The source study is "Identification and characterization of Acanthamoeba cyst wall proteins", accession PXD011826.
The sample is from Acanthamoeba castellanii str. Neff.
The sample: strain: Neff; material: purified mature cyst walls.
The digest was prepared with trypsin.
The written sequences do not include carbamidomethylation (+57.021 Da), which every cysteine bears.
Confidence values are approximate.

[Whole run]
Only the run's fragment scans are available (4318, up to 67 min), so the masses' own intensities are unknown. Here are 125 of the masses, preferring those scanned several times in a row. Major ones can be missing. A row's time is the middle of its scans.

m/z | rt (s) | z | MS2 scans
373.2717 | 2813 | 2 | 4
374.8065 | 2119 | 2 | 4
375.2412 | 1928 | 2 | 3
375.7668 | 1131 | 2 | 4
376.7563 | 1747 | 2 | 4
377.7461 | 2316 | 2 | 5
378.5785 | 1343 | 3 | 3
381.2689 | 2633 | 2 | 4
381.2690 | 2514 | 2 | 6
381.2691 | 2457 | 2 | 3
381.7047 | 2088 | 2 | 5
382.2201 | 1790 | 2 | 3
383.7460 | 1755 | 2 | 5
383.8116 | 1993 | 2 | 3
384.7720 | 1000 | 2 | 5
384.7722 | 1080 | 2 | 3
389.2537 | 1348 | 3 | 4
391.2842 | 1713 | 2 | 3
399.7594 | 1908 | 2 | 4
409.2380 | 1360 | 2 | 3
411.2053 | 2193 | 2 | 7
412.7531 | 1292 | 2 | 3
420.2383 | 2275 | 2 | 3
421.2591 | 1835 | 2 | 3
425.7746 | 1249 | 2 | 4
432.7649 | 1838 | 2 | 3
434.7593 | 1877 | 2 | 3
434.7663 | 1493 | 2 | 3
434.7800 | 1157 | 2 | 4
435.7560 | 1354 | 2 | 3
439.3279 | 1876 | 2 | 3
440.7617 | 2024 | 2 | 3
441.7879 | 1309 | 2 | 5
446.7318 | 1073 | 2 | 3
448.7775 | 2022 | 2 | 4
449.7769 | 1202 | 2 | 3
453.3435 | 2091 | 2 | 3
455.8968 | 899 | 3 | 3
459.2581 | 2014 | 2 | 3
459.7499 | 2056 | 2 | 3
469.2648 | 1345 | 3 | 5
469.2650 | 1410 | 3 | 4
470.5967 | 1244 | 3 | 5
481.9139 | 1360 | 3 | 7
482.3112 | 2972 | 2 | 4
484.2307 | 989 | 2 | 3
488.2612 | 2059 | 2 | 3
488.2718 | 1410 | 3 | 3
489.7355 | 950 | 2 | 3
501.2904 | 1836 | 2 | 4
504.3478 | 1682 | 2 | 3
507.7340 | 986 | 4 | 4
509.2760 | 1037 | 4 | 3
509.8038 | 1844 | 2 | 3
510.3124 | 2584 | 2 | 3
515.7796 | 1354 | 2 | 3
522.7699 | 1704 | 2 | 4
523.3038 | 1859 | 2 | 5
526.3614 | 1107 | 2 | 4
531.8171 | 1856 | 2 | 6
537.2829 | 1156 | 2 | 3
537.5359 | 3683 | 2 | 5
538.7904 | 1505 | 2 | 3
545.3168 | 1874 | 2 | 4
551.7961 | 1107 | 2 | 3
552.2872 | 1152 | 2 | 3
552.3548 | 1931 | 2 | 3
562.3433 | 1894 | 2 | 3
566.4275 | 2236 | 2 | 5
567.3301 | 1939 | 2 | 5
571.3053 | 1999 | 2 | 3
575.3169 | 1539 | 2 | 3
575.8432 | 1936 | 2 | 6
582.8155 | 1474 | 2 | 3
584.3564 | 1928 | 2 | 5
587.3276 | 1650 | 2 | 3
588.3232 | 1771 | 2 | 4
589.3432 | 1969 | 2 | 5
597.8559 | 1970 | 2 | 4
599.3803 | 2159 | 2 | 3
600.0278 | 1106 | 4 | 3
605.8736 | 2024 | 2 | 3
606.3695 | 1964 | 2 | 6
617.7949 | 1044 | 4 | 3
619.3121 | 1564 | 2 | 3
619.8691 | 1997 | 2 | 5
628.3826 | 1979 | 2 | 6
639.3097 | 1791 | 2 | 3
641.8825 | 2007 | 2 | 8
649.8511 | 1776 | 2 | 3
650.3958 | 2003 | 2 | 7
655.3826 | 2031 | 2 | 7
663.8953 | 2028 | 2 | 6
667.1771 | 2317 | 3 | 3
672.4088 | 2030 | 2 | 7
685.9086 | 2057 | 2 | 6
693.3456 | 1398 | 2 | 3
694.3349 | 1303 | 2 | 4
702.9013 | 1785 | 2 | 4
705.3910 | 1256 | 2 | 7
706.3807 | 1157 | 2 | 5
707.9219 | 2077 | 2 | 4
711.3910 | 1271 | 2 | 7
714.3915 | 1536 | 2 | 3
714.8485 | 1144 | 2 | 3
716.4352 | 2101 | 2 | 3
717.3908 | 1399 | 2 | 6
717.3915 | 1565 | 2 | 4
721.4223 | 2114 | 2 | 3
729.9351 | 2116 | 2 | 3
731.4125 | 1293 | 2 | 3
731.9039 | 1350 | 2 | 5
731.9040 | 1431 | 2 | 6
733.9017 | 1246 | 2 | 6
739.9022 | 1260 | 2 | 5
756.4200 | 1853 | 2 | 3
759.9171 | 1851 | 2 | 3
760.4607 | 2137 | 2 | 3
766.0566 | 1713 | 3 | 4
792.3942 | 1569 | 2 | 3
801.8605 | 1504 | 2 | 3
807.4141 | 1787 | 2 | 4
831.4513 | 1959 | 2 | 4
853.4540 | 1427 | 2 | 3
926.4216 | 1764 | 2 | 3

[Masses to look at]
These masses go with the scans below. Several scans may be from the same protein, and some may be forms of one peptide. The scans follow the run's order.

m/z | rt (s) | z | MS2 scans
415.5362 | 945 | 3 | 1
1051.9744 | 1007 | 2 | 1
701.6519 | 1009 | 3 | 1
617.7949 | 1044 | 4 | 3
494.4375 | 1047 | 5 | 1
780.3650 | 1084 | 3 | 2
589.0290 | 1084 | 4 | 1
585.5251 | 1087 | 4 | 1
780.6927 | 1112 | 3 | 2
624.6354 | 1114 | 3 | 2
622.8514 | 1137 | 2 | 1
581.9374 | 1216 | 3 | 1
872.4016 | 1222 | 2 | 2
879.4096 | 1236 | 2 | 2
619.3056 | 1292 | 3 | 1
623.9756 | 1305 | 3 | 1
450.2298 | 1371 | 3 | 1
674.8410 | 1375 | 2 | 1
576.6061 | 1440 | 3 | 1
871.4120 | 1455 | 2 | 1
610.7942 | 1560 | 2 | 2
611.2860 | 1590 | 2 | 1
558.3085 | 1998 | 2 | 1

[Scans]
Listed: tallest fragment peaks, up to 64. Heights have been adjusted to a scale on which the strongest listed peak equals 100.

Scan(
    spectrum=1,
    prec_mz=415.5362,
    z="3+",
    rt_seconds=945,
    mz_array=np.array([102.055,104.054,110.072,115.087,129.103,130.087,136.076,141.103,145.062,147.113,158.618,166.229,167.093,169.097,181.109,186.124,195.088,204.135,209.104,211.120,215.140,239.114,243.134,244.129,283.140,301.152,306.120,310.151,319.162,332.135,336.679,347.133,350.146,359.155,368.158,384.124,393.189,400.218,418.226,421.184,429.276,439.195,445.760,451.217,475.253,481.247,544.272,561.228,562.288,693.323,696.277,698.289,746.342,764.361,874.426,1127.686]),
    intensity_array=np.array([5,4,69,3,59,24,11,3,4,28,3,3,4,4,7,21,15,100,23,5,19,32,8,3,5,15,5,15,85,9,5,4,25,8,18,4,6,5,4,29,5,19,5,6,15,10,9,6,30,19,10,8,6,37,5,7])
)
First choice: IETHAMSGVN[Deamidated]GK
P(correct): 99%
Source protein: Peptidase S8 and S53 subtilisin kexin sedolisin, putative (ACA1_223330, L8GSQ9)
Peak labels: 102.055 is imm E, 104.054 is imm M, 110.072 is imm H, 129.103 is y1-H2O, 130.087 is y1-NH3, 145.062 is internal SG, 147.113 is y1, 181.109 is internal HA-CO, 186.124 is y2-H2O, 204.135 is y2, 209.104 is internal HA, 211.120 is internal TH-CO, 215.140 is a2, 239.114 is internal TH, 243.134 is b2, 244.129 is internal SGV, 301.152 is y3-H2O, 310.151 is internal THA, 319.162 is y3, 350.146 is internal ETH-H2O, 359.155 is internal SGVN[Deamidated], 368.158 is internal ETH, 400.218 is y4-H2O, 418.226 is y4, 439.195 is internal ETHA, 451.217 is y9^2, 475.253 is y5, 481.247 is b4, 544.272 is y6-H2O, 562.288 is y6, 693.323 is y7, 746.342 is y8-H2O, 764.361 is y8

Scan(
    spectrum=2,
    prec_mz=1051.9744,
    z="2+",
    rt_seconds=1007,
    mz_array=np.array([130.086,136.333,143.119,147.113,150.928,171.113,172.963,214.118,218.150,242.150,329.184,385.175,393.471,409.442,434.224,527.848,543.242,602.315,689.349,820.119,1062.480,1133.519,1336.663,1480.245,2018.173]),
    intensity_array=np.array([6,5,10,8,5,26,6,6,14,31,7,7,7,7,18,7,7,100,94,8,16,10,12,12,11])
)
First choice: AVAAGNEDQNACNVSPASEAK
P(correct): 90%
Source protein: Peptidase S8 and S53 subtilisin kexin sedolisin, putative (ACA1_223330, L8GSQ9)
Peak labels: 130.086 is y1-NH3, 143.119 is a2, 147.113 is y1, 171.113 is b2, 214.118 is internal NV, 218.150 is y2, 242.150 is b3, 329.184 is y3-H2O, 434.224 is y4, 602.315 is y6, 689.349 is y7, 1062.480 is y10, 1133.519 is y11

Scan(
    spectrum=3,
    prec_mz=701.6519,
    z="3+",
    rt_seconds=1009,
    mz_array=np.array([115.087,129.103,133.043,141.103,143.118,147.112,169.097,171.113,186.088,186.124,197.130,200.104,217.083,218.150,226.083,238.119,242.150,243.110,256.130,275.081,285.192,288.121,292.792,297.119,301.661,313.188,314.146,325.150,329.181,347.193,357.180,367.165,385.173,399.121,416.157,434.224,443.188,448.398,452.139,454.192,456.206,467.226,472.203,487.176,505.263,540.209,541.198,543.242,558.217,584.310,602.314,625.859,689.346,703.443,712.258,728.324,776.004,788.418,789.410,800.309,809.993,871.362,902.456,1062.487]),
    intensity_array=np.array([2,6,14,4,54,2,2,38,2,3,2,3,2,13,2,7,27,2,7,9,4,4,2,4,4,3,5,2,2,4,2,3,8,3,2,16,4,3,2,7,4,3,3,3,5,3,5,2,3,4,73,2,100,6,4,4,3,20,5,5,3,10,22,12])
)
Same neutral mass as scan 2, at another charge and at about the same time. Shared peaks include that scan's b2, b3, y1, y2, y4, y6, y7 and y10.
First choice: AVAAGNEDQNACNVSPASEAK
P(correct): 99%
Source protein: Peptidase S8 and S53 subtilisin kexin sedolisin, putative (ACA1_223330, L8GSQ9)
Peak labels: 129.103 is y1-H2O, 133.043 is imm C(cam), 141.103 is internal PA-CO, 143.118 is a2, 147.112 is y1, 169.097 is internal PA, 171.113 is b2, 186.088 is internal NA, 200.104 is internal AAG, 217.083 is internal SE, 218.150 is y2, 238.119 is internal SPA-H2O, 242.150 is b3, 243.110 is internal QN, 256.130 is internal SPA, 275.081 is internal CN, 285.192 is a4, 288.121 is internal ASE, 301.661 is y6^2, 313.188 is b4, 314.146 is internal QNA, 329.181 is y3-H2O, 347.193 is y3, 385.173 is internal PASE, 434.224 is y4, 456.206 is internal PASEA, 467.226 is b6-NH3, 487.176 is internal NEDQ, 505.263 is y5, 584.310 is y6-H2O, 602.314 is y6, 689.346 is y7, 728.324 is b8, 788.418 is y8, 902.456 is y9, 1062.487 is y10

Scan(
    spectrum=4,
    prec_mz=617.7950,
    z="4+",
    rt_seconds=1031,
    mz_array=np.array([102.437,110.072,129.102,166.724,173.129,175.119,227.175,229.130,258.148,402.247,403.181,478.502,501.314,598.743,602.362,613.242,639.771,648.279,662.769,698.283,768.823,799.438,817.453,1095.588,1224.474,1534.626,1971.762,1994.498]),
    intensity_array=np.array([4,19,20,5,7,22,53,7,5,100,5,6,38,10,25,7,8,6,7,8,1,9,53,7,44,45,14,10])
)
First choice: KDTDCN[Deamidated]GHGTHVAGTVGGTTVGVAR
P(correct): 90%
Source protein: Peptidase S8 and S53 subtilisin kexin sedolisin, putative (ACA1_223330, L8GSQ9)
Peak labels: 110.072 is imm H, 175.119 is y1, 229.130 is y2-NH3, 402.247 is y4, 501.314 is y5, 602.362 is y6, 799.438 is y9-H2O, 817.453 is y9, 1224.474 is b11, 1534.626 is b15-H2O

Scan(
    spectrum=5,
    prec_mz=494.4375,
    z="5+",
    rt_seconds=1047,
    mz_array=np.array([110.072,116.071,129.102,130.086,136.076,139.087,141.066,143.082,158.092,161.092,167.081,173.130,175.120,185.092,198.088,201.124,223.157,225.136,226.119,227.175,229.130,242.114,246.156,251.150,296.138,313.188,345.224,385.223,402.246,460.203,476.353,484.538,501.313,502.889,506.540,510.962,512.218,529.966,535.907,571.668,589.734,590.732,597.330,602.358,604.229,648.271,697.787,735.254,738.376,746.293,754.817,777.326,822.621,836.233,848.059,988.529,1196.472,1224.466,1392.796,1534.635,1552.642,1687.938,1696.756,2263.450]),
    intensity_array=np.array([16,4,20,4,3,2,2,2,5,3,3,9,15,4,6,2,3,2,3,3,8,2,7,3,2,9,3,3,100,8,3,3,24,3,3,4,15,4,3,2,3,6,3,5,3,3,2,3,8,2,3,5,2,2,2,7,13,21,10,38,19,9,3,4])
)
Same neutral mass as scan 4, in a different charge state and at about the same time. Shared peaks include scan 4's b11, y1, y4, y5 and y6.
First choice: KDTDCN[Deamidated]GHGTHVAGTVGGTTVGVAR
P(correct): 95%
Source protein: Peptidase S8 and S53 subtilisin kexin sedolisin, putative (ACA1_223330, L8GSQ9)
Peak labels: 110.072 is imm H, 158.092 is y1-NH3, 173.130 is internal TV-CO, 175.120 is y1, 201.124 is internal TV, 226.119 is b2-H2O, 229.130 is y2-NH3, 246.156 is y2, 345.224 is y3, 385.223 is y4-NH3, 402.246 is y4, 460.203 is b4, 484.538 is b14^3, 501.313 is y5, 602.358 is y6, 604.229 is b11-NH3^2, 697.787 is b13^2, 735.254 is b6, 1196.472 is a11, 1224.466 is b11, 1534.635 is b15-H2O, 1552.642 is b15

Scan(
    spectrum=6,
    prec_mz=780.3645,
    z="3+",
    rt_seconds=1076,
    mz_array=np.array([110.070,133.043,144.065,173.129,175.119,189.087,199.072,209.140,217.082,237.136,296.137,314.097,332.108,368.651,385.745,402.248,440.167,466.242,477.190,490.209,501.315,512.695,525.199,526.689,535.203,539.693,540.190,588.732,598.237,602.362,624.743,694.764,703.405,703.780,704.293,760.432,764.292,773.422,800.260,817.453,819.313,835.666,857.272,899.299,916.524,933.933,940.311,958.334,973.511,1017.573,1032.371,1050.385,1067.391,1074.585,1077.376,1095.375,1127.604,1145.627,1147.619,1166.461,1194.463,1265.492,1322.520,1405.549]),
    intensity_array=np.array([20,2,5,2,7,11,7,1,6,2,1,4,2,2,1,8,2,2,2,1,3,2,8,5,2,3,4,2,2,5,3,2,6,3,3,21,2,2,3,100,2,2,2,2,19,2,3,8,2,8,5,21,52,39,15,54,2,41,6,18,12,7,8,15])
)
Compared with scan 4, the neutral mass is about 129.08 Da lighter. The peaks in common include scan 4's y1, y4, y5, y6 and y9. Moved by the same mass: that scan's b11 to 1095.375 (b10 here).
First choice: DTDCNGHGTHVAGTVGGTTVGVAR
P(correct): 99%
Source protein: Peptidase S8 and S53 subtilisin kexin sedolisin, putative (ACA1_223330, L8GSQ9)
Peak labels: 110.070 is imm H, 133.043 is imm C(cam), 175.119 is y1, 189.087 is a2, 199.072 is b2-H2O, 209.140 is internal HV-CO, 217.082 is b2, 237.136 is internal HV, 296.137 is internal HGT, 314.097 is b3-H2O, 332.108 is b3, 402.248 is y4, 501.315 is y5, 539.693 is b10-NH3^2, 588.732 is b11-H2O^2, 602.362 is y6, 624.743 is b12-NH3^2, 703.405 is y7, 703.780 is b14-NH3^2, 760.432 is y8, 800.260 is b7, 817.453 is y9, 857.272 is b8, 916.524 is y10, 940.311 is b9-H2O, 958.334 is b9, 1017.573 is y11, 1067.391 is a10, 1074.585 is y12, 1077.376 is b10-H2O, 1095.375 is b10, 1127.604 is y13-H2O, 1145.627 is y13, 1166.461 is a11, 1194.463 is b11, 1265.492 is b12, 1322.520 is b13, 1405.549 is b14-H2O

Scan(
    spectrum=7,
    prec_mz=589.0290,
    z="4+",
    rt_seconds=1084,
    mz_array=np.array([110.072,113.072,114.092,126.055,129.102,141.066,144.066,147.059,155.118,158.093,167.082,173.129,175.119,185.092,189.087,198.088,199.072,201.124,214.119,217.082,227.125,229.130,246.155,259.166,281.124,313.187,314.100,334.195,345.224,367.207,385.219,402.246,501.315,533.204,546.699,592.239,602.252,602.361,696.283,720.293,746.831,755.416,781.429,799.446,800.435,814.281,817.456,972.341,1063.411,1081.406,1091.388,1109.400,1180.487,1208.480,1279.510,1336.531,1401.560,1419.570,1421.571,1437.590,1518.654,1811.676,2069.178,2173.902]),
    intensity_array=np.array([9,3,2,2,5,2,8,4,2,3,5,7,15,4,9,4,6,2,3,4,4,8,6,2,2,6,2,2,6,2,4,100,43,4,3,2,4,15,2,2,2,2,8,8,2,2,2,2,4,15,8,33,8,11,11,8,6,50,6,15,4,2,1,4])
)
First choice: unidentified

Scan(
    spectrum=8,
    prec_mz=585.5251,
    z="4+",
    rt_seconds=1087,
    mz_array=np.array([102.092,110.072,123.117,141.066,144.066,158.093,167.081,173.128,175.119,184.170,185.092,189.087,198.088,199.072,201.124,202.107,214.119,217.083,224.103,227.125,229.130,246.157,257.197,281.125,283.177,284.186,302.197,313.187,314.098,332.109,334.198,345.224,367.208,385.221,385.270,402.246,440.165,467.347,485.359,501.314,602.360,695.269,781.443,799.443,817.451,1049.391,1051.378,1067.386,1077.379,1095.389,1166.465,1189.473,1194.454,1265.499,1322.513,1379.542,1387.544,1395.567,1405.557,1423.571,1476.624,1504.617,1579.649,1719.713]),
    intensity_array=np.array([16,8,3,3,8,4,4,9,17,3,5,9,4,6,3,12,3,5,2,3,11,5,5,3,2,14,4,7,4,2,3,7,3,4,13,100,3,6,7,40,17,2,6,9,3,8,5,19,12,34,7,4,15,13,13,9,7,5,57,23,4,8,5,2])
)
The same neutral mass as scan 6, at another charge and at about the same time. Shared peaks include scan 6's b11, b12, b13, y1, y4, y5, y6 and y9.
First choice: DTDCNGHGTHVAGTVGGTTVGVAR
P(correct): 99%
Source protein: Peptidase S8 and S53 subtilisin kexin sedolisin, putative (ACA1_223330, L8GSQ9)
Peak labels: 110.072 is imm H, 158.093 is y1-NH3, 173.128 is internal TV-CO, 175.119 is y1, 189.087 is a2, 199.072 is b2-H2O, 201.124 is internal TV, 214.119 is internal VGG, 217.083 is b2, 229.130 is y2-NH3, 246.157 is y2, 314.098 is b3-H2O, 332.109 is b3, 345.224 is y3, 385.221 is y4-NH3, 402.246 is y4, 501.314 is y5, 602.360 is y6, 799.443 is y9-H2O, 817.451 is y9, 1077.379 is b10-H2O, 1095.389 is b10, 1166.465 is a11, 1194.454 is b11, 1265.499 is b12, 1322.513 is b13, 1395.567 is a14, 1405.557 is b14-H2O, 1423.571 is b14, 1504.617 is b15-H2O, 1579.649 is b16, 1719.713 is b18-H2O

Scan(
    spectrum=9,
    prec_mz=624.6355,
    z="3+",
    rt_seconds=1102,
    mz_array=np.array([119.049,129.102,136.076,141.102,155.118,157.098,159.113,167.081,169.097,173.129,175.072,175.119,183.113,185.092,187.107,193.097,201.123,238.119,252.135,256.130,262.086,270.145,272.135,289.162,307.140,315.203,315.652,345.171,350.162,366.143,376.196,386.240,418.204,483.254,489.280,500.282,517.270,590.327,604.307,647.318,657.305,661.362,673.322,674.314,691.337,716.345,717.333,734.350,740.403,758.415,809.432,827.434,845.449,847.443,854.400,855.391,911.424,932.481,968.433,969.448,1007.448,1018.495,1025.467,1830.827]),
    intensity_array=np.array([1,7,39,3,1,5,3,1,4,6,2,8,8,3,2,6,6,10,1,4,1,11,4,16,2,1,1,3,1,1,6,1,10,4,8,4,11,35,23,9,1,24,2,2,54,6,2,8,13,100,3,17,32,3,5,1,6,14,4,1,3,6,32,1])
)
First choice: KSVANM[Oxidation]SLGGGYSSVENR
P(correct): 99%
Source protein: Peptidase S8 and S53 subtilisin kexin sedolisin, putative (ACA1_223330, L8GSQ9)
Peak labels: 136.076 is imm Y, 159.113 is internal SV-CO, 169.097 is internal SV-H2O, 173.129 is internal SL-CO, 175.072 is internal SS, 175.119 is y1, 183.113 is internal SL-H2O, 187.107 is internal SV, 201.123 is internal SL, 262.086 is internal NM[Oxidation], 272.135 is y2-NH3, 289.162 is y2, 315.203 is b3, 315.652 is b6-NH3^2, 386.240 is b4, 418.204 is y3, 483.254 is b5-NH3, 500.282 is b5, 517.270 is y4, 604.307 is y5, 647.318 is b6, 673.322 is y6-H2O, 674.314 is y6-NH3, 691.337 is y6, 716.345 is b7-H2O, 734.350 is b7, 847.443 is b8, 854.400 is y7, 911.424 is y8, 968.433 is y9, 1007.448 is y10-H2O, 1018.495 is b11, 1025.467 is y10

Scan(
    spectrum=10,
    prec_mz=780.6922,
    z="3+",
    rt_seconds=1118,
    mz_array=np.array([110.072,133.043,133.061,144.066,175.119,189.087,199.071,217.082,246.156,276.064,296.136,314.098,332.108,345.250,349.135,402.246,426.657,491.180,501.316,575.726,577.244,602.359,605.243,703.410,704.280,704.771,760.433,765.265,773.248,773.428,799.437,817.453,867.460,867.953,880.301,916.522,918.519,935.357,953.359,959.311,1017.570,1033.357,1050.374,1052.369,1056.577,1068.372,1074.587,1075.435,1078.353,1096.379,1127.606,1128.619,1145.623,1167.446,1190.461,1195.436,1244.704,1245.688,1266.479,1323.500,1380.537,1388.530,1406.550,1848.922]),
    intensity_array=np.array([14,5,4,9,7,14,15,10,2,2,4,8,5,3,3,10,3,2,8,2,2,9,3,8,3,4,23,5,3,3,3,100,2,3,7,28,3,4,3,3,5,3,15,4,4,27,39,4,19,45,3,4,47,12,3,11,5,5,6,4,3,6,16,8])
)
Compared with scan 6, the neutral mass is about 0.98 Da heavier. Shared peaks include that scan's y6, y7, y8, y9, y10, y11, y12 and y13. Moved by the same mass: scan 6's b9 to 959.311, b10 to 1096.379, b11 to 1195.436, b12 to 1266.479, b13 to 1323.500.
First choice: DTDCN[Deamidated]GHGTHVAGTVGGTTVGVAR
P(correct): 90%
Source protein: Peptidase S8 and S53 subtilisin kexin sedolisin, putative (ACA1_223330, L8GSQ9)
Peak labels: 110.072 is imm H, 133.043 is imm C(cam), 175.119 is y1, 189.087 is a2, 199.071 is b2-H2O, 217.082 is b2, 246.156 is y2, 276.064 is internal DC, 296.136 is internal HGT, 314.098 is b3-H2O, 332.108 is b3, 402.246 is y4, 501.316 is y5, 602.359 is y6, 703.410 is y7, 760.433 is y8, 799.437 is y9-H2O, 817.453 is y9, 867.460 is y19^2, 916.522 is y10, 959.311 is b9, 1017.570 is y11, 1056.577 is y12-H2O, 1074.587 is y12, 1078.353 is b10-H2O, 1096.379 is b10, 1127.606 is y13-H2O, 1128.619 is y13-H2O isotope, 1145.623 is y13, 1167.446 is a11, 1195.436 is b11, 1244.704 is y14, 1266.479 is b12, 1323.500 is b13, 1406.550 is b14-H2O, 1848.922 is y20

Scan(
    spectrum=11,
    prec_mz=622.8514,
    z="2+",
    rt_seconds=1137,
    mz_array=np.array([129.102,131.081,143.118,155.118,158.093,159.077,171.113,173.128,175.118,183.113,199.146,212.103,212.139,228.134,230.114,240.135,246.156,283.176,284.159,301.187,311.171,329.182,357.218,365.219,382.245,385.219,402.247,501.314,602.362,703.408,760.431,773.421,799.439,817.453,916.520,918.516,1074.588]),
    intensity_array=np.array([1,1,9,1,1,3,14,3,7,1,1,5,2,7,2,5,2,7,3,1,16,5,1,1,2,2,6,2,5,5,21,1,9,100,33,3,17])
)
Compared with scan 8, the neutral mass is about 1094.38 Da lighter. Recurring here: scan 8's y1, y2, y4, y5, y6 and y9. Moved by the same mass: that scan's b12 to 171.113 (b2 here), b13 to 228.134 (b3 here), b14 to 329.182 (b4 here).
First choice: VAGTVGGTTVGVAR
P(correct): 99%
Source protein: Peptidase S8 and S53 subtilisin kexin sedolisin, putative (ACA1_223330, L8GSQ9)
Peak labels: 131.081 is internal GT-CO, 143.118 is a2, 158.093 is y1-NH3, 159.077 is internal GT, 171.113 is b2, 175.118 is y1, 212.103 is internal AGT-H2O, 228.134 is b3, 230.114 is internal AGT, 246.156 is y2, 301.187 is a4, 311.171 is b4-H2O, 329.182 is b4, 385.219 is y4-NH3, 402.247 is y4, 501.314 is y5, 602.362 is y6, 703.408 is y7, 760.431 is y8, 799.439 is y9-H2O, 817.453 is y9, 916.520 is y10, 1074.588 is y12

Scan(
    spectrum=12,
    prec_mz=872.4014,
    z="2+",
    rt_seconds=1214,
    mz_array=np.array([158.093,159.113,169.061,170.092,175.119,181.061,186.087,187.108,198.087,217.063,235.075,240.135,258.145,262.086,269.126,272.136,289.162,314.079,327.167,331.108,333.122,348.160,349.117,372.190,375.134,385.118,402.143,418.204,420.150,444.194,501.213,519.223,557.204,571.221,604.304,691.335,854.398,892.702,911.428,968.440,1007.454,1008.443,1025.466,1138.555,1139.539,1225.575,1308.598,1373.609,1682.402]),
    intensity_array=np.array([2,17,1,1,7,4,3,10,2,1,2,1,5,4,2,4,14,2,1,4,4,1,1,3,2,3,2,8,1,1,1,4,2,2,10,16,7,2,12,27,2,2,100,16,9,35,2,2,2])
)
Compared with scan 9, the neutral mass is about 128.10 Da lighter. Recurring here: that scan's y2, y3, y5, y6, y7, y8, y9 and y10. Moved by the same mass: scan 9's b3 to 187.108 (b2 here), b4 to 258.145 (b3 here), b5 to 372.190 (b4 here), b6 to 519.223 (b5 here).
First choice: SVANM[Oxidation]SLGGGYSSVENR
P(correct): 99%
Source protein: Peptidase S8 and S53 subtilisin kexin sedolisin, putative (ACA1_223330, L8GSQ9)
Peak labels: 158.093 is y1-NH3, 159.113 is a2, 175.119 is y1, 186.087 is internal AN, 187.108 is b2, 217.063 is internal M[Oxidation]S-H2O, 235.075 is internal M[Oxidation]S, 240.135 is b3-H2O, 258.145 is b3, 262.086 is internal NM[Oxidation], 272.136 is y2-NH3, 289.162 is y2, 331.108 is internal NM[Oxidation]S-H2O, 333.122 is internal ANM[Oxidation], 348.160 is internal M[Oxidation]SL, 349.117 is internal NM[Oxidation]S, 372.190 is b4, 418.204 is y3, 501.213 is b5-H2O, 519.223 is b5, 604.304 is y5, 691.335 is y6, 854.398 is y7, 911.428 is y8, 968.440 is y9, 1007.454 is y10-H2O, 1008.443 is y10-NH3, 1025.466 is y10, 1138.555 is y11, 1225.575 is y12, 1308.598 is b14-H2O

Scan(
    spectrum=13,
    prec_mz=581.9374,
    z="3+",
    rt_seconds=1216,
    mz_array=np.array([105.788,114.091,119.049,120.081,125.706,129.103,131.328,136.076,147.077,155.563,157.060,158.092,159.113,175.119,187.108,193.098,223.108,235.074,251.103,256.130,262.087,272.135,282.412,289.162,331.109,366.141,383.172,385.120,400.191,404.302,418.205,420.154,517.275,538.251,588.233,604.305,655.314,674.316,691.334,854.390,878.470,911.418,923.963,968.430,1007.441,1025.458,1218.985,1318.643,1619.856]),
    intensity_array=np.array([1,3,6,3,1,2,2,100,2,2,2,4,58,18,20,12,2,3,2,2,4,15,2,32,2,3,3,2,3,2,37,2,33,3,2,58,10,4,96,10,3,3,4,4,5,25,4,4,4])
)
Same neutral mass as scan 12, at another charge and at about the same time. Recurring here: scan 12's y2, y3, y5, y6, y7, y8, y9 and y10.
First choice: SVANM[Oxidation]SLGGGYSSVENR
P(correct): 99%
Source protein: Peptidase S8 and S53 subtilisin kexin sedolisin, putative (ACA1_223330, L8GSQ9)
Peak labels: 136.076 is imm Y, 158.092 is y1-NH3, 159.113 is a2, 175.119 is y1, 187.108 is b2, 223.108 is internal YS-CO, 235.074 is internal M[Oxidation]S, 251.103 is internal YS, 262.087 is internal NM[Oxidation], 272.135 is y2-NH3, 289.162 is y2, 400.191 is y3-H2O, 418.205 is y3, 420.154 is internal ANM[Oxidation]S, 517.275 is y4, 604.305 is y5, 674.316 is y6-NH3, 691.334 is y6, 854.390 is y7, 911.418 is y8, 968.430 is y9, 1007.441 is y10-H2O, 1025.458 is y10

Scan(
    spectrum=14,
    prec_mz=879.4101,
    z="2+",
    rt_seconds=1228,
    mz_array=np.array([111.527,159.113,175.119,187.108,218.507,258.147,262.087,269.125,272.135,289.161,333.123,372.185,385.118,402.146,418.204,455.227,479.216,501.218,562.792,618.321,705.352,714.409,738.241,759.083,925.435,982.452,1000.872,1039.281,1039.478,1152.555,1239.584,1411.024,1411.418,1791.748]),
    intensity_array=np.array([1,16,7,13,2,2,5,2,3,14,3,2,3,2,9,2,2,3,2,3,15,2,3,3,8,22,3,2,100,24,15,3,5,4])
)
First choice: SVANM[Oxidation]SLGGGYSSVE[Methyl]NR
P(correct): 35%
Not ruled out: other (confidence 65%)
Source protein: Peptidase S8 and S53 subtilisin kexin sedolisin, putative (ACA1_223330, L8GSQ9), if the peptide is right
Peak labels: 159.113 is a2, 175.119 is y1, 187.108 is b2, 258.147 is b3, 262.087 is internal NM[Oxidation], 272.135 is y2-NH3, 289.161 is y2, 333.123 is internal ANM[Oxidation], 372.185 is b4, 455.227 is b5-CH4SO, 501.218 is b5-H2O, 618.321 is y5, 705.352 is y6, 925.435 is y8, 982.452 is y9, 1039.478 is y10, 1152.555 is y11, 1239.584 is y12

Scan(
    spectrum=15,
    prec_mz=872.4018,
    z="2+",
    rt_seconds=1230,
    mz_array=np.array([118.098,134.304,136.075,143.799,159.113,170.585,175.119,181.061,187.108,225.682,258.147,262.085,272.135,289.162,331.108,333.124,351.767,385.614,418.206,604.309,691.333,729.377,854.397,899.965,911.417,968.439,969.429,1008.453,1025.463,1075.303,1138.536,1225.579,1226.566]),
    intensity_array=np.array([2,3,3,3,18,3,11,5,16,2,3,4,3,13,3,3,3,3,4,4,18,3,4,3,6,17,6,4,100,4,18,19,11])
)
Same precursor as scan 12 and at about the same time. The peaks in common include that scan's y5, y6, y7, y8, y9, y10, y11 and y12.
First choice: SVANM[Oxidation]SLGGGYSSVENR
P(correct): 99%
Source protein: Peptidase S8 and S53 subtilisin kexin sedolisin, putative (ACA1_223330, L8GSQ9)
Peak labels: 136.075 is imm Y, 159.113 is a2, 175.119 is y1, 187.108 is b2, 258.147 is b3, 262.085 is internal NM[Oxidation], 272.135 is y2-NH3, 289.162 is y2, 333.124 is internal ANM[Oxidation], 418.206 is y3, 604.309 is y5, 691.333 is y6, 854.397 is y7, 911.417 is y8, 968.439 is y9, 1008.453 is y10-NH3, 1025.463 is y10, 1138.536 is y11, 1225.579 is y12

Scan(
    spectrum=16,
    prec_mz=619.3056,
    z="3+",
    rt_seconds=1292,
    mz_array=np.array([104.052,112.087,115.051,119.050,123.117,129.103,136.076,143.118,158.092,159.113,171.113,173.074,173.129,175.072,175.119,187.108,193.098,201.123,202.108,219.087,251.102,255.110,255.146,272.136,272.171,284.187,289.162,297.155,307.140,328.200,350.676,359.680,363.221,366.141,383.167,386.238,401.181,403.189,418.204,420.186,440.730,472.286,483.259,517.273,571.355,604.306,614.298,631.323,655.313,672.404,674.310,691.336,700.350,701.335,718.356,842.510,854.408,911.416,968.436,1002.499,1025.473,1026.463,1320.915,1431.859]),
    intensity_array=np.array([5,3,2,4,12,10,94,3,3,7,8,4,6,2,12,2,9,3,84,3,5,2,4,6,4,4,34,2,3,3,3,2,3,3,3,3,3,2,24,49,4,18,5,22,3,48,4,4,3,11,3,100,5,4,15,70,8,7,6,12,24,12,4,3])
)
Compared with scan 9, the neutral mass is about 15.99 Da lighter. Recurring here: scan 9's y3, y4, y5, y6, y7, y8, y9 and y10. Shifted by that mass: that scan's b6 to 631.323, b7 to 718.356, b11 to 1002.499.
First choice: KSVANMSLGGGYSSVENR
P(correct): 99%
Source protein: Peptidase S8 and S53 subtilisin kexin sedolisin, putative (ACA1_223330, L8GSQ9)
Peak labels: 104.052 is imm M, 112.087 is imm R-NH3, 115.051 is internal GG, 136.076 is imm Y, 143.118 is internal VA-CO, 158.092 is y1-NH3, 159.113 is internal SV-CO, 171.113 is internal VA, 173.129 is internal SL-CO, 175.072 is internal SS, 175.119 is y1, 187.108 is internal SV, 201.123 is internal SL, 251.102 is internal YS, 272.136 is y2-NH3, 289.162 is y2, 350.676 is b7-H2O^2, 359.680 is b7^2, 386.238 is b4, 401.181 is y3-NH3, 418.204 is y3, 483.259 is b5-NH3, 517.273 is y4, 604.306 is y5, 614.298 is b6-NH3, 631.323 is b6, 674.310 is y6-NH3, 691.336 is y6, 700.350 is b7-H2O, 701.335 is b7-NH3, 718.356 is b7, 854.408 is y7, 911.416 is y8, 968.436 is y9, 1002.499 is b11, 1025.473 is y10

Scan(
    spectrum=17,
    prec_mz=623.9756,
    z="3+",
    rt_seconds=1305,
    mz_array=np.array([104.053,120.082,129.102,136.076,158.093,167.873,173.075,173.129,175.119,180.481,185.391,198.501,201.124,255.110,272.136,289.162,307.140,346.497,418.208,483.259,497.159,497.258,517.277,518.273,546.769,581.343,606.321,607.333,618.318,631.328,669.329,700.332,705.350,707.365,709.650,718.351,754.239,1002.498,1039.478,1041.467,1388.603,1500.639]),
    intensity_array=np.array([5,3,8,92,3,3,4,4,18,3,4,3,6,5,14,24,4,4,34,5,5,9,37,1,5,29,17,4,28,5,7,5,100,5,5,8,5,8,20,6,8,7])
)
First choice: no confident match

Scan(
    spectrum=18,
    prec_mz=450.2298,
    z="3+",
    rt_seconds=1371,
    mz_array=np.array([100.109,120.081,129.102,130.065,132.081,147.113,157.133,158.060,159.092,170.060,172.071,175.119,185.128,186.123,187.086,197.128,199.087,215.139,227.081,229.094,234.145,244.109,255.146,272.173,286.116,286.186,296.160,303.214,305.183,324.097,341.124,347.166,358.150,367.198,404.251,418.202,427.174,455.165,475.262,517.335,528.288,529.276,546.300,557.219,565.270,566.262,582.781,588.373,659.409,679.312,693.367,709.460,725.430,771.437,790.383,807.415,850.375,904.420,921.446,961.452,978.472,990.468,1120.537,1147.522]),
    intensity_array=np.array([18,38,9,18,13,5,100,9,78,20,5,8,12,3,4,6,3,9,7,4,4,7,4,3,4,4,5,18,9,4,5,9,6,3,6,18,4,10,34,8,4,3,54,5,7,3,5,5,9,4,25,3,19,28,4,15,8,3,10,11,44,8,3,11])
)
First choice: AIWGNNFAGDRK
P(correct): 99%
Source protein: Peptidase S8 and S53 subtilisin kexin sedolisin, putative (ACA1_223330, L8GSQ9)
Peak labels: 120.081 is imm F, 129.102 is y1-H2O, 147.113 is y1, 157.133 is a2, 159.092 is imm W, 172.071 is internal GN, 185.128 is b2, 229.094 is internal NN, 244.109 is internal WG, 286.116 is internal GNN, 286.186 is y2-NH3, 303.214 is y2, 358.150 is internal WGN, 475.262 is y4, 528.288 is y5-H2O, 529.276 is y5-NH3, 546.300 is y5, 582.781 is y10^2, 693.367 is y6, 790.383 is y7-NH3, 807.415 is y7, 904.420 is y8-NH3, 921.446 is y8, 961.452 is y9-NH3, 978.472 is y9, 1147.522 is y10-NH3

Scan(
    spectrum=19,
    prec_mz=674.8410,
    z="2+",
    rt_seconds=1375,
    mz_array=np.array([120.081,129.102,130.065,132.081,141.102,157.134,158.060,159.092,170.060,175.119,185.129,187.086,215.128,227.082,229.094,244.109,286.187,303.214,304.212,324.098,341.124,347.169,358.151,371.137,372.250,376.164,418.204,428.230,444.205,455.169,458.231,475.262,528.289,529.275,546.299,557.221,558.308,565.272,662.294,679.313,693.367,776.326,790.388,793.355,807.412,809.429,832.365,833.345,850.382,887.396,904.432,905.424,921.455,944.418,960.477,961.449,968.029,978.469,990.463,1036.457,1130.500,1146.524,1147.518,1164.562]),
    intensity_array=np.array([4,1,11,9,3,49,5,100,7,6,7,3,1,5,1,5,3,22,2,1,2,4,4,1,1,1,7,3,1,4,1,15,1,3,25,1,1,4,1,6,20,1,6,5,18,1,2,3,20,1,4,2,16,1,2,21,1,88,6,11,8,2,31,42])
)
The same neutral mass as scan 18, at another charge and at about the same time. Recurring here: scan 18's b2, y2, y4, y5, y6, y7, y8 and y9.
First choice: AIWGNNFAGDRK
P(correct): 99%
Source protein: Peptidase S8 and S53 subtilisin kexin sedolisin, putative (ACA1_223330, L8GSQ9)
Peak labels: 120.081 is imm F, 129.102 is y1-H2O, 157.134 is a2, 159.092 is imm W, 185.129 is b2, 229.094 is internal NN, 244.109 is internal WG, 286.187 is y2-NH3, 303.214 is y2, 358.151 is internal WGN, 376.164 is internal NNF, 428.230 is b4, 458.231 is y4-NH3, 475.262 is y4, 528.289 is y5-H2O, 529.275 is y5-NH3, 546.299 is y5, 693.367 is y6, 790.388 is y7-NH3, 807.412 is y7, 904.432 is y8-NH3, 921.455 is y8, 961.449 is y9-NH3, 978.469 is y9, 1147.518 is y10-NH3, 1164.562 is y10

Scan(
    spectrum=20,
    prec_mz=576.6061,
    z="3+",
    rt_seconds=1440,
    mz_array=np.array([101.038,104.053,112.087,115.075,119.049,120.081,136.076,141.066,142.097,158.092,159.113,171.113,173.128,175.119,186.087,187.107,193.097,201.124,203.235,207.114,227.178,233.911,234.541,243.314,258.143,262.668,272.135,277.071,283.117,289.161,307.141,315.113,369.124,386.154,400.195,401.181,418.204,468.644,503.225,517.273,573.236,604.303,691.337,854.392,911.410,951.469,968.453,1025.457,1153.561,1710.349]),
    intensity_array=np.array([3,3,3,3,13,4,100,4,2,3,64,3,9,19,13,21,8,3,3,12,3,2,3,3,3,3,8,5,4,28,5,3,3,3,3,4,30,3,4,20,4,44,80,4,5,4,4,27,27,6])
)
Against scan 12, this peptide measures about 15.99 Da lighter. Shared peaks include that scan's y2, y3, y5, y6, y7, y8, y9 and y10. Moved by the same mass: that scan's b5 to 503.225.
First choice: SVANMSLGGGYSSVENR
P(correct): 99%
Source protein: Peptidase S8 and S53 subtilisin kexin sedolisin, putative (ACA1_223330, L8GSQ9)
Peak labels: 104.053 is imm M, 112.087 is imm R-NH3, 136.076 is imm Y, 158.092 is y1-NH3, 159.113 is a2, 171.113 is internal VA, 173.128 is internal SL-CO, 175.119 is y1, 186.087 is internal AN, 187.107 is b2, 201.124 is internal SL, 258.143 is b3, 272.135 is y2-NH3, 289.161 is y2, 400.195 is y3-H2O, 401.181 is y3-NH3, 418.204 is y3, 503.225 is b5, 517.273 is y4, 573.236 is b6-NH3, 604.303 is y5, 691.337 is y6, 854.392 is y7, 911.410 is y8, 968.453 is y9, 1025.457 is y10

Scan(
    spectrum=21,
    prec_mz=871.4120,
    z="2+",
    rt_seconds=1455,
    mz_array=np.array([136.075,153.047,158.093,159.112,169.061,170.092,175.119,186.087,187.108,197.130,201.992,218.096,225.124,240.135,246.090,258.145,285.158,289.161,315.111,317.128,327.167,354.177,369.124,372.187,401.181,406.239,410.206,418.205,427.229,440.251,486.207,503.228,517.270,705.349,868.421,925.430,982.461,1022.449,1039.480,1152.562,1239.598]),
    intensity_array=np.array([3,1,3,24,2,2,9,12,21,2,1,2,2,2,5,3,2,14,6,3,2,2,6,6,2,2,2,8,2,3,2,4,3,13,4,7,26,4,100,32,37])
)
First choice: not identified

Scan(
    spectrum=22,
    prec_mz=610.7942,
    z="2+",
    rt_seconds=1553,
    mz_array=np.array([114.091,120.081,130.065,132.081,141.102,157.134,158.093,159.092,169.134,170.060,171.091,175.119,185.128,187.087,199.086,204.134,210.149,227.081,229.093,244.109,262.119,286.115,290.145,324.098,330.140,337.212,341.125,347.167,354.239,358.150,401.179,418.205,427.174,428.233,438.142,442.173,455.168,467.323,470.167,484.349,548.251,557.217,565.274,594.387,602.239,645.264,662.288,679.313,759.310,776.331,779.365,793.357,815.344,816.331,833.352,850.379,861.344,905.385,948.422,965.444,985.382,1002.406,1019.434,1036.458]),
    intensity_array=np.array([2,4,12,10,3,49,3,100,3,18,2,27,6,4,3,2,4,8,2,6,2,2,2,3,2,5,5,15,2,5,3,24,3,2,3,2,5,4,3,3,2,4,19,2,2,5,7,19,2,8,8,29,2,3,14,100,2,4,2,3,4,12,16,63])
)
Relative to scan 19, the neutral mass is about 128.09 Da lighter. Recurring here: that scan's b2 and b4. Shifted by that mass: that scan's y2 to 175.119 (y1 here), y4 to 347.167 (y3 here), y5 to 418.205 (y4 here), y6 to 565.274 (y5 here), y7 to 679.313 (y6 here).
First choice: AIWGNNFAGDR
P(correct): 99%
Source protein: Peptidase S8 and S53 subtilisin kexin sedolisin, putative (ACA1_223330, L8GSQ9)
Peak labels: 120.081 is imm F, 157.134 is a2, 158.093 is y1-NH3, 159.092 is imm W, 175.119 is y1, 185.128 is b2, 229.093 is internal NN, 244.109 is internal WG, 262.119 is internal NF, 286.115 is internal GNN, 290.145 is y2, 330.140 is y3-NH3, 347.167 is y3, 358.150 is internal WGN, 401.179 is y4-NH3, 418.205 is y4, 428.233 is b4, 548.251 is y5-NH3, 565.274 is y5, 662.288 is y6-NH3, 679.313 is y6, 776.331 is y7-NH3, 793.357 is y7, 833.352 is y8-NH3, 850.379 is y8, 1019.434 is y9-NH3, 1036.458 is y9

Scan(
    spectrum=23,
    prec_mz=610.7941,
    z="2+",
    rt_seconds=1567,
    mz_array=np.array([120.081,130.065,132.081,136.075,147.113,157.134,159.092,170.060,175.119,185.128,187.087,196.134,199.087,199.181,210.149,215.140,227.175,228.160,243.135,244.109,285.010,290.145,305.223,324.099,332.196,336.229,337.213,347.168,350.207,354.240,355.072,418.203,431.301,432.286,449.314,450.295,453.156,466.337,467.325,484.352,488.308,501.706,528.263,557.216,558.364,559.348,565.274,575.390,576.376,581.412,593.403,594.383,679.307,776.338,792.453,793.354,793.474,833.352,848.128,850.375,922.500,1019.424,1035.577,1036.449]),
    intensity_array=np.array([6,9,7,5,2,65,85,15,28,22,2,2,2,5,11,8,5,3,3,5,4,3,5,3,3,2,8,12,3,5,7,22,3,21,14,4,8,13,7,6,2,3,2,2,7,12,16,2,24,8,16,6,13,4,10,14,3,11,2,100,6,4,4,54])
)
The same precursor as scan 22 and at about the same time. The peaks in common include scan 22's y2, y3, y4, y5, y6, y7, y8 and y9.
First choice: AIWGNNFAGDR
P(correct): 99%
Source protein: Peptidase S8 and S53 subtilisin kexin sedolisin, putative (ACA1_223330, L8GSQ9)
Peak labels: 120.081 is imm F, 157.134 is a2, 159.092 is imm W, 175.119 is y1, 185.128 is b2, 244.109 is internal WG, 290.145 is y2, 347.168 is y3, 418.203 is y4, 565.274 is y5, 679.307 is y6, 776.338 is y7-NH3, 793.354 is y7, 833.352 is y8-NH3, 850.375 is y8, 1019.424 is y9-NH3, 1036.449 is y9

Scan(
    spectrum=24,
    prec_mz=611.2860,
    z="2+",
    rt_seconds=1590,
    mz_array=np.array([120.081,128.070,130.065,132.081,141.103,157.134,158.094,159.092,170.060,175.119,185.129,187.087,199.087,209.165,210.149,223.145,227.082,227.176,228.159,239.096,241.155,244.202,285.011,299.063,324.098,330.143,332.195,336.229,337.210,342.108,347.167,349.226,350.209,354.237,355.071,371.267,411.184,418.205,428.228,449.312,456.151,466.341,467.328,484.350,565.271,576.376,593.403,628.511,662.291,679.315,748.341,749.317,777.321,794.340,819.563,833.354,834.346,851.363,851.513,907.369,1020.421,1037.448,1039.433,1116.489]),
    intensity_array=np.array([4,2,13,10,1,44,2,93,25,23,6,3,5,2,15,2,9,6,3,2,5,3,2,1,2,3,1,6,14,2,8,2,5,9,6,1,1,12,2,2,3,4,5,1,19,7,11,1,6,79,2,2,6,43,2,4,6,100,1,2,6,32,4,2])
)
Relative to scan 22, the neutral mass is about 0.98 Da heavier. Recurring here: that scan's b2, b4, y1, y3, y4, y5 and y6. Moved by the same mass: scan 22's y7 to 794.340, y8 to 851.363, y9 to 1037.448.
First choice: AIWGN[Deamidated]NFAGDR
P(correct): 99%
Source protein: Peptidase S8 and S53 subtilisin kexin sedolisin, putative (ACA1_223330, L8GSQ9)
Peak labels: 120.081 is imm F, 157.134 is a2, 158.094 is y1-NH3, 159.092 is imm W, 175.119 is y1, 185.129 is b2, 330.143 is y3-NH3, 347.167 is y3, 418.205 is y4, 428.228 is b4, 565.271 is y5, 662.291 is y6-NH3, 679.315 is y6, 777.321 is y7-NH3, 794.340 is y7, 833.354 is y8-H2O, 851.363 is y8, 1020.421 is y9-NH3, 1037.448 is y9

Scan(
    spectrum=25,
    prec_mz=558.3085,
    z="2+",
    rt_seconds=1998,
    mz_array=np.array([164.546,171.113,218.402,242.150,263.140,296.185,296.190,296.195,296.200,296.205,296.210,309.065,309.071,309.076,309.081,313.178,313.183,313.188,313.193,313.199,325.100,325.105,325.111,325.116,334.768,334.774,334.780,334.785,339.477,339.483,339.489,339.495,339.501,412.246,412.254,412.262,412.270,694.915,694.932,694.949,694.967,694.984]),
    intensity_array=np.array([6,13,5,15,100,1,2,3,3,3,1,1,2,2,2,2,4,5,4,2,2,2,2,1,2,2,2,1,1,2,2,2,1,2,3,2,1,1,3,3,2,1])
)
First choice: AVAAVVDAGVPF
P(correct): 55%
Not ruled out: other (confidence 45%)
Source protein: Peptidase S8 and S53 subtilisin kexin sedolisin, putative (ACA1_223330, L8GSQ9), if the peptide is right
Peak labels: 171.113 is b2, 242.150 is b3, 263.140 is y2, 313.188 is b4, 412.254 is b5

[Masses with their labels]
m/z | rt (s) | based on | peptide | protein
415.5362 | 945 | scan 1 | IETHAMSGVN[Deamidated]GK | Peptidase S8 and S53 subtilisin kexin sedolisin, putative (L8GSQ9)
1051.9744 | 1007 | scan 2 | AVAAGNEDQNACNVSPASEAK | Peptidase S8 and S53 subtilisin kexin sedolisin, putative (L8GSQ9)
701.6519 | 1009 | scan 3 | AVAAGNEDQNACNVSPASEAK | Peptidase S8 and S53 subtilisin kexin sedolisin, putative (L8GSQ9)
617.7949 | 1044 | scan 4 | KDTDCN[Deamidated]GHGTHVAGTVGGTTVGVAR | Peptidase S8 and S53 subtilisin kexin sedolisin, putative (L8GSQ9)
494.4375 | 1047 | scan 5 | KDTDCN[Deamidated]GHGTHVAGTVGGTTVGVAR | Peptidase S8 and S53 subtilisin kexin sedolisin, putative (L8GSQ9)
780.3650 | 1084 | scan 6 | DTDCNGHGTHVAGTVGGTTVGVAR | Peptidase S8 and S53 subtilisin kexin sedolisin, putative (L8GSQ9)
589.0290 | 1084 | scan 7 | not assigned | -
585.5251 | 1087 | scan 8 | DTDCNGHGTHVAGTVGGTTVGVAR | Peptidase S8 and S53 subtilisin kexin sedolisin, putative (L8GSQ9)
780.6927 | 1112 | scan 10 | DTDCN[Deamidated]GHGTHVAGTVGGTTVGVAR | Peptidase S8 and S53 subtilisin kexin sedolisin, putative (L8GSQ9)
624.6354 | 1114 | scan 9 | KSVANM[Oxidation]SLGGGYSSVENR | Peptidase S8 and S53 subtilisin kexin sedolisin, putative (L8GSQ9)
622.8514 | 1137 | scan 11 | VAGTVGGTTVGVAR | Peptidase S8 and S53 subtilisin kexin sedolisin, putative (L8GSQ9)
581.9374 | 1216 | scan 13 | SVANM[Oxidation]SLGGGYSSVENR | Peptidase S8 and S53 subtilisin kexin sedolisin, putative (L8GSQ9)
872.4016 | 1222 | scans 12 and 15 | SVANM[Oxidation]SLGGGYSSVENR | Peptidase S8 and S53 subtilisin kexin sedolisin, putative (L8GSQ9)
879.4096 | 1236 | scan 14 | SVANM[Oxidation]SLGGGYSSVE[Methyl]NR (only a guess) | Peptidase S8 and S53 subtilisin kexin sedolisin, putative (L8GSQ9), if the peptide is right
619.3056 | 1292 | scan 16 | KSVANMSLGGGYSSVENR | Peptidase S8 and S53 subtilisin kexin sedolisin, putative (L8GSQ9)
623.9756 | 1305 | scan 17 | not assigned | -
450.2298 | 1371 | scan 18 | AIWGNNFAGDRK | Peptidase S8 and S53 subtilisin kexin sedolisin, putative (L8GSQ9)
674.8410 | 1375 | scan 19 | AIWGNNFAGDRK | Peptidase S8 and S53 subtilisin kexin sedolisin, putative (L8GSQ9)
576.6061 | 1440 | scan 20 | SVANMSLGGGYSSVENR | Peptidase S8 and S53 subtilisin kexin sedolisin, putative (L8GSQ9)
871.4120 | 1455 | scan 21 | not assigned | -
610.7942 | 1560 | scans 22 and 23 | AIWGNNFAGDR | Peptidase S8 and S53 subtilisin kexin sedolisin, putative (L8GSQ9)
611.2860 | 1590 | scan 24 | AIWGN[Deamidated]NFAGDR | Peptidase S8 and S53 subtilisin kexin sedolisin, putative (L8GSQ9)
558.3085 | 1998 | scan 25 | AVAAVVDAGVPF (uncertain) | Peptidase S8 and S53 subtilisin kexin sedolisin, putative (L8GSQ9), if the peptide is right

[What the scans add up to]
- Scans 1, 2, 3, 4, 5, 6, 8, 9, 10, 11, 12, 13, 15, 16, 18, 19, 20, 22, 23 and 24: 9 peptides of Peptidase S8 and S53 subtilisin kexin sedolisin, putative (ACA1_223330, L8GSQ9). These scans cover residues 142-153, 183-218, 256-273 and 286-306 of its 423 residues. Scans 14 and 25 may belong here too.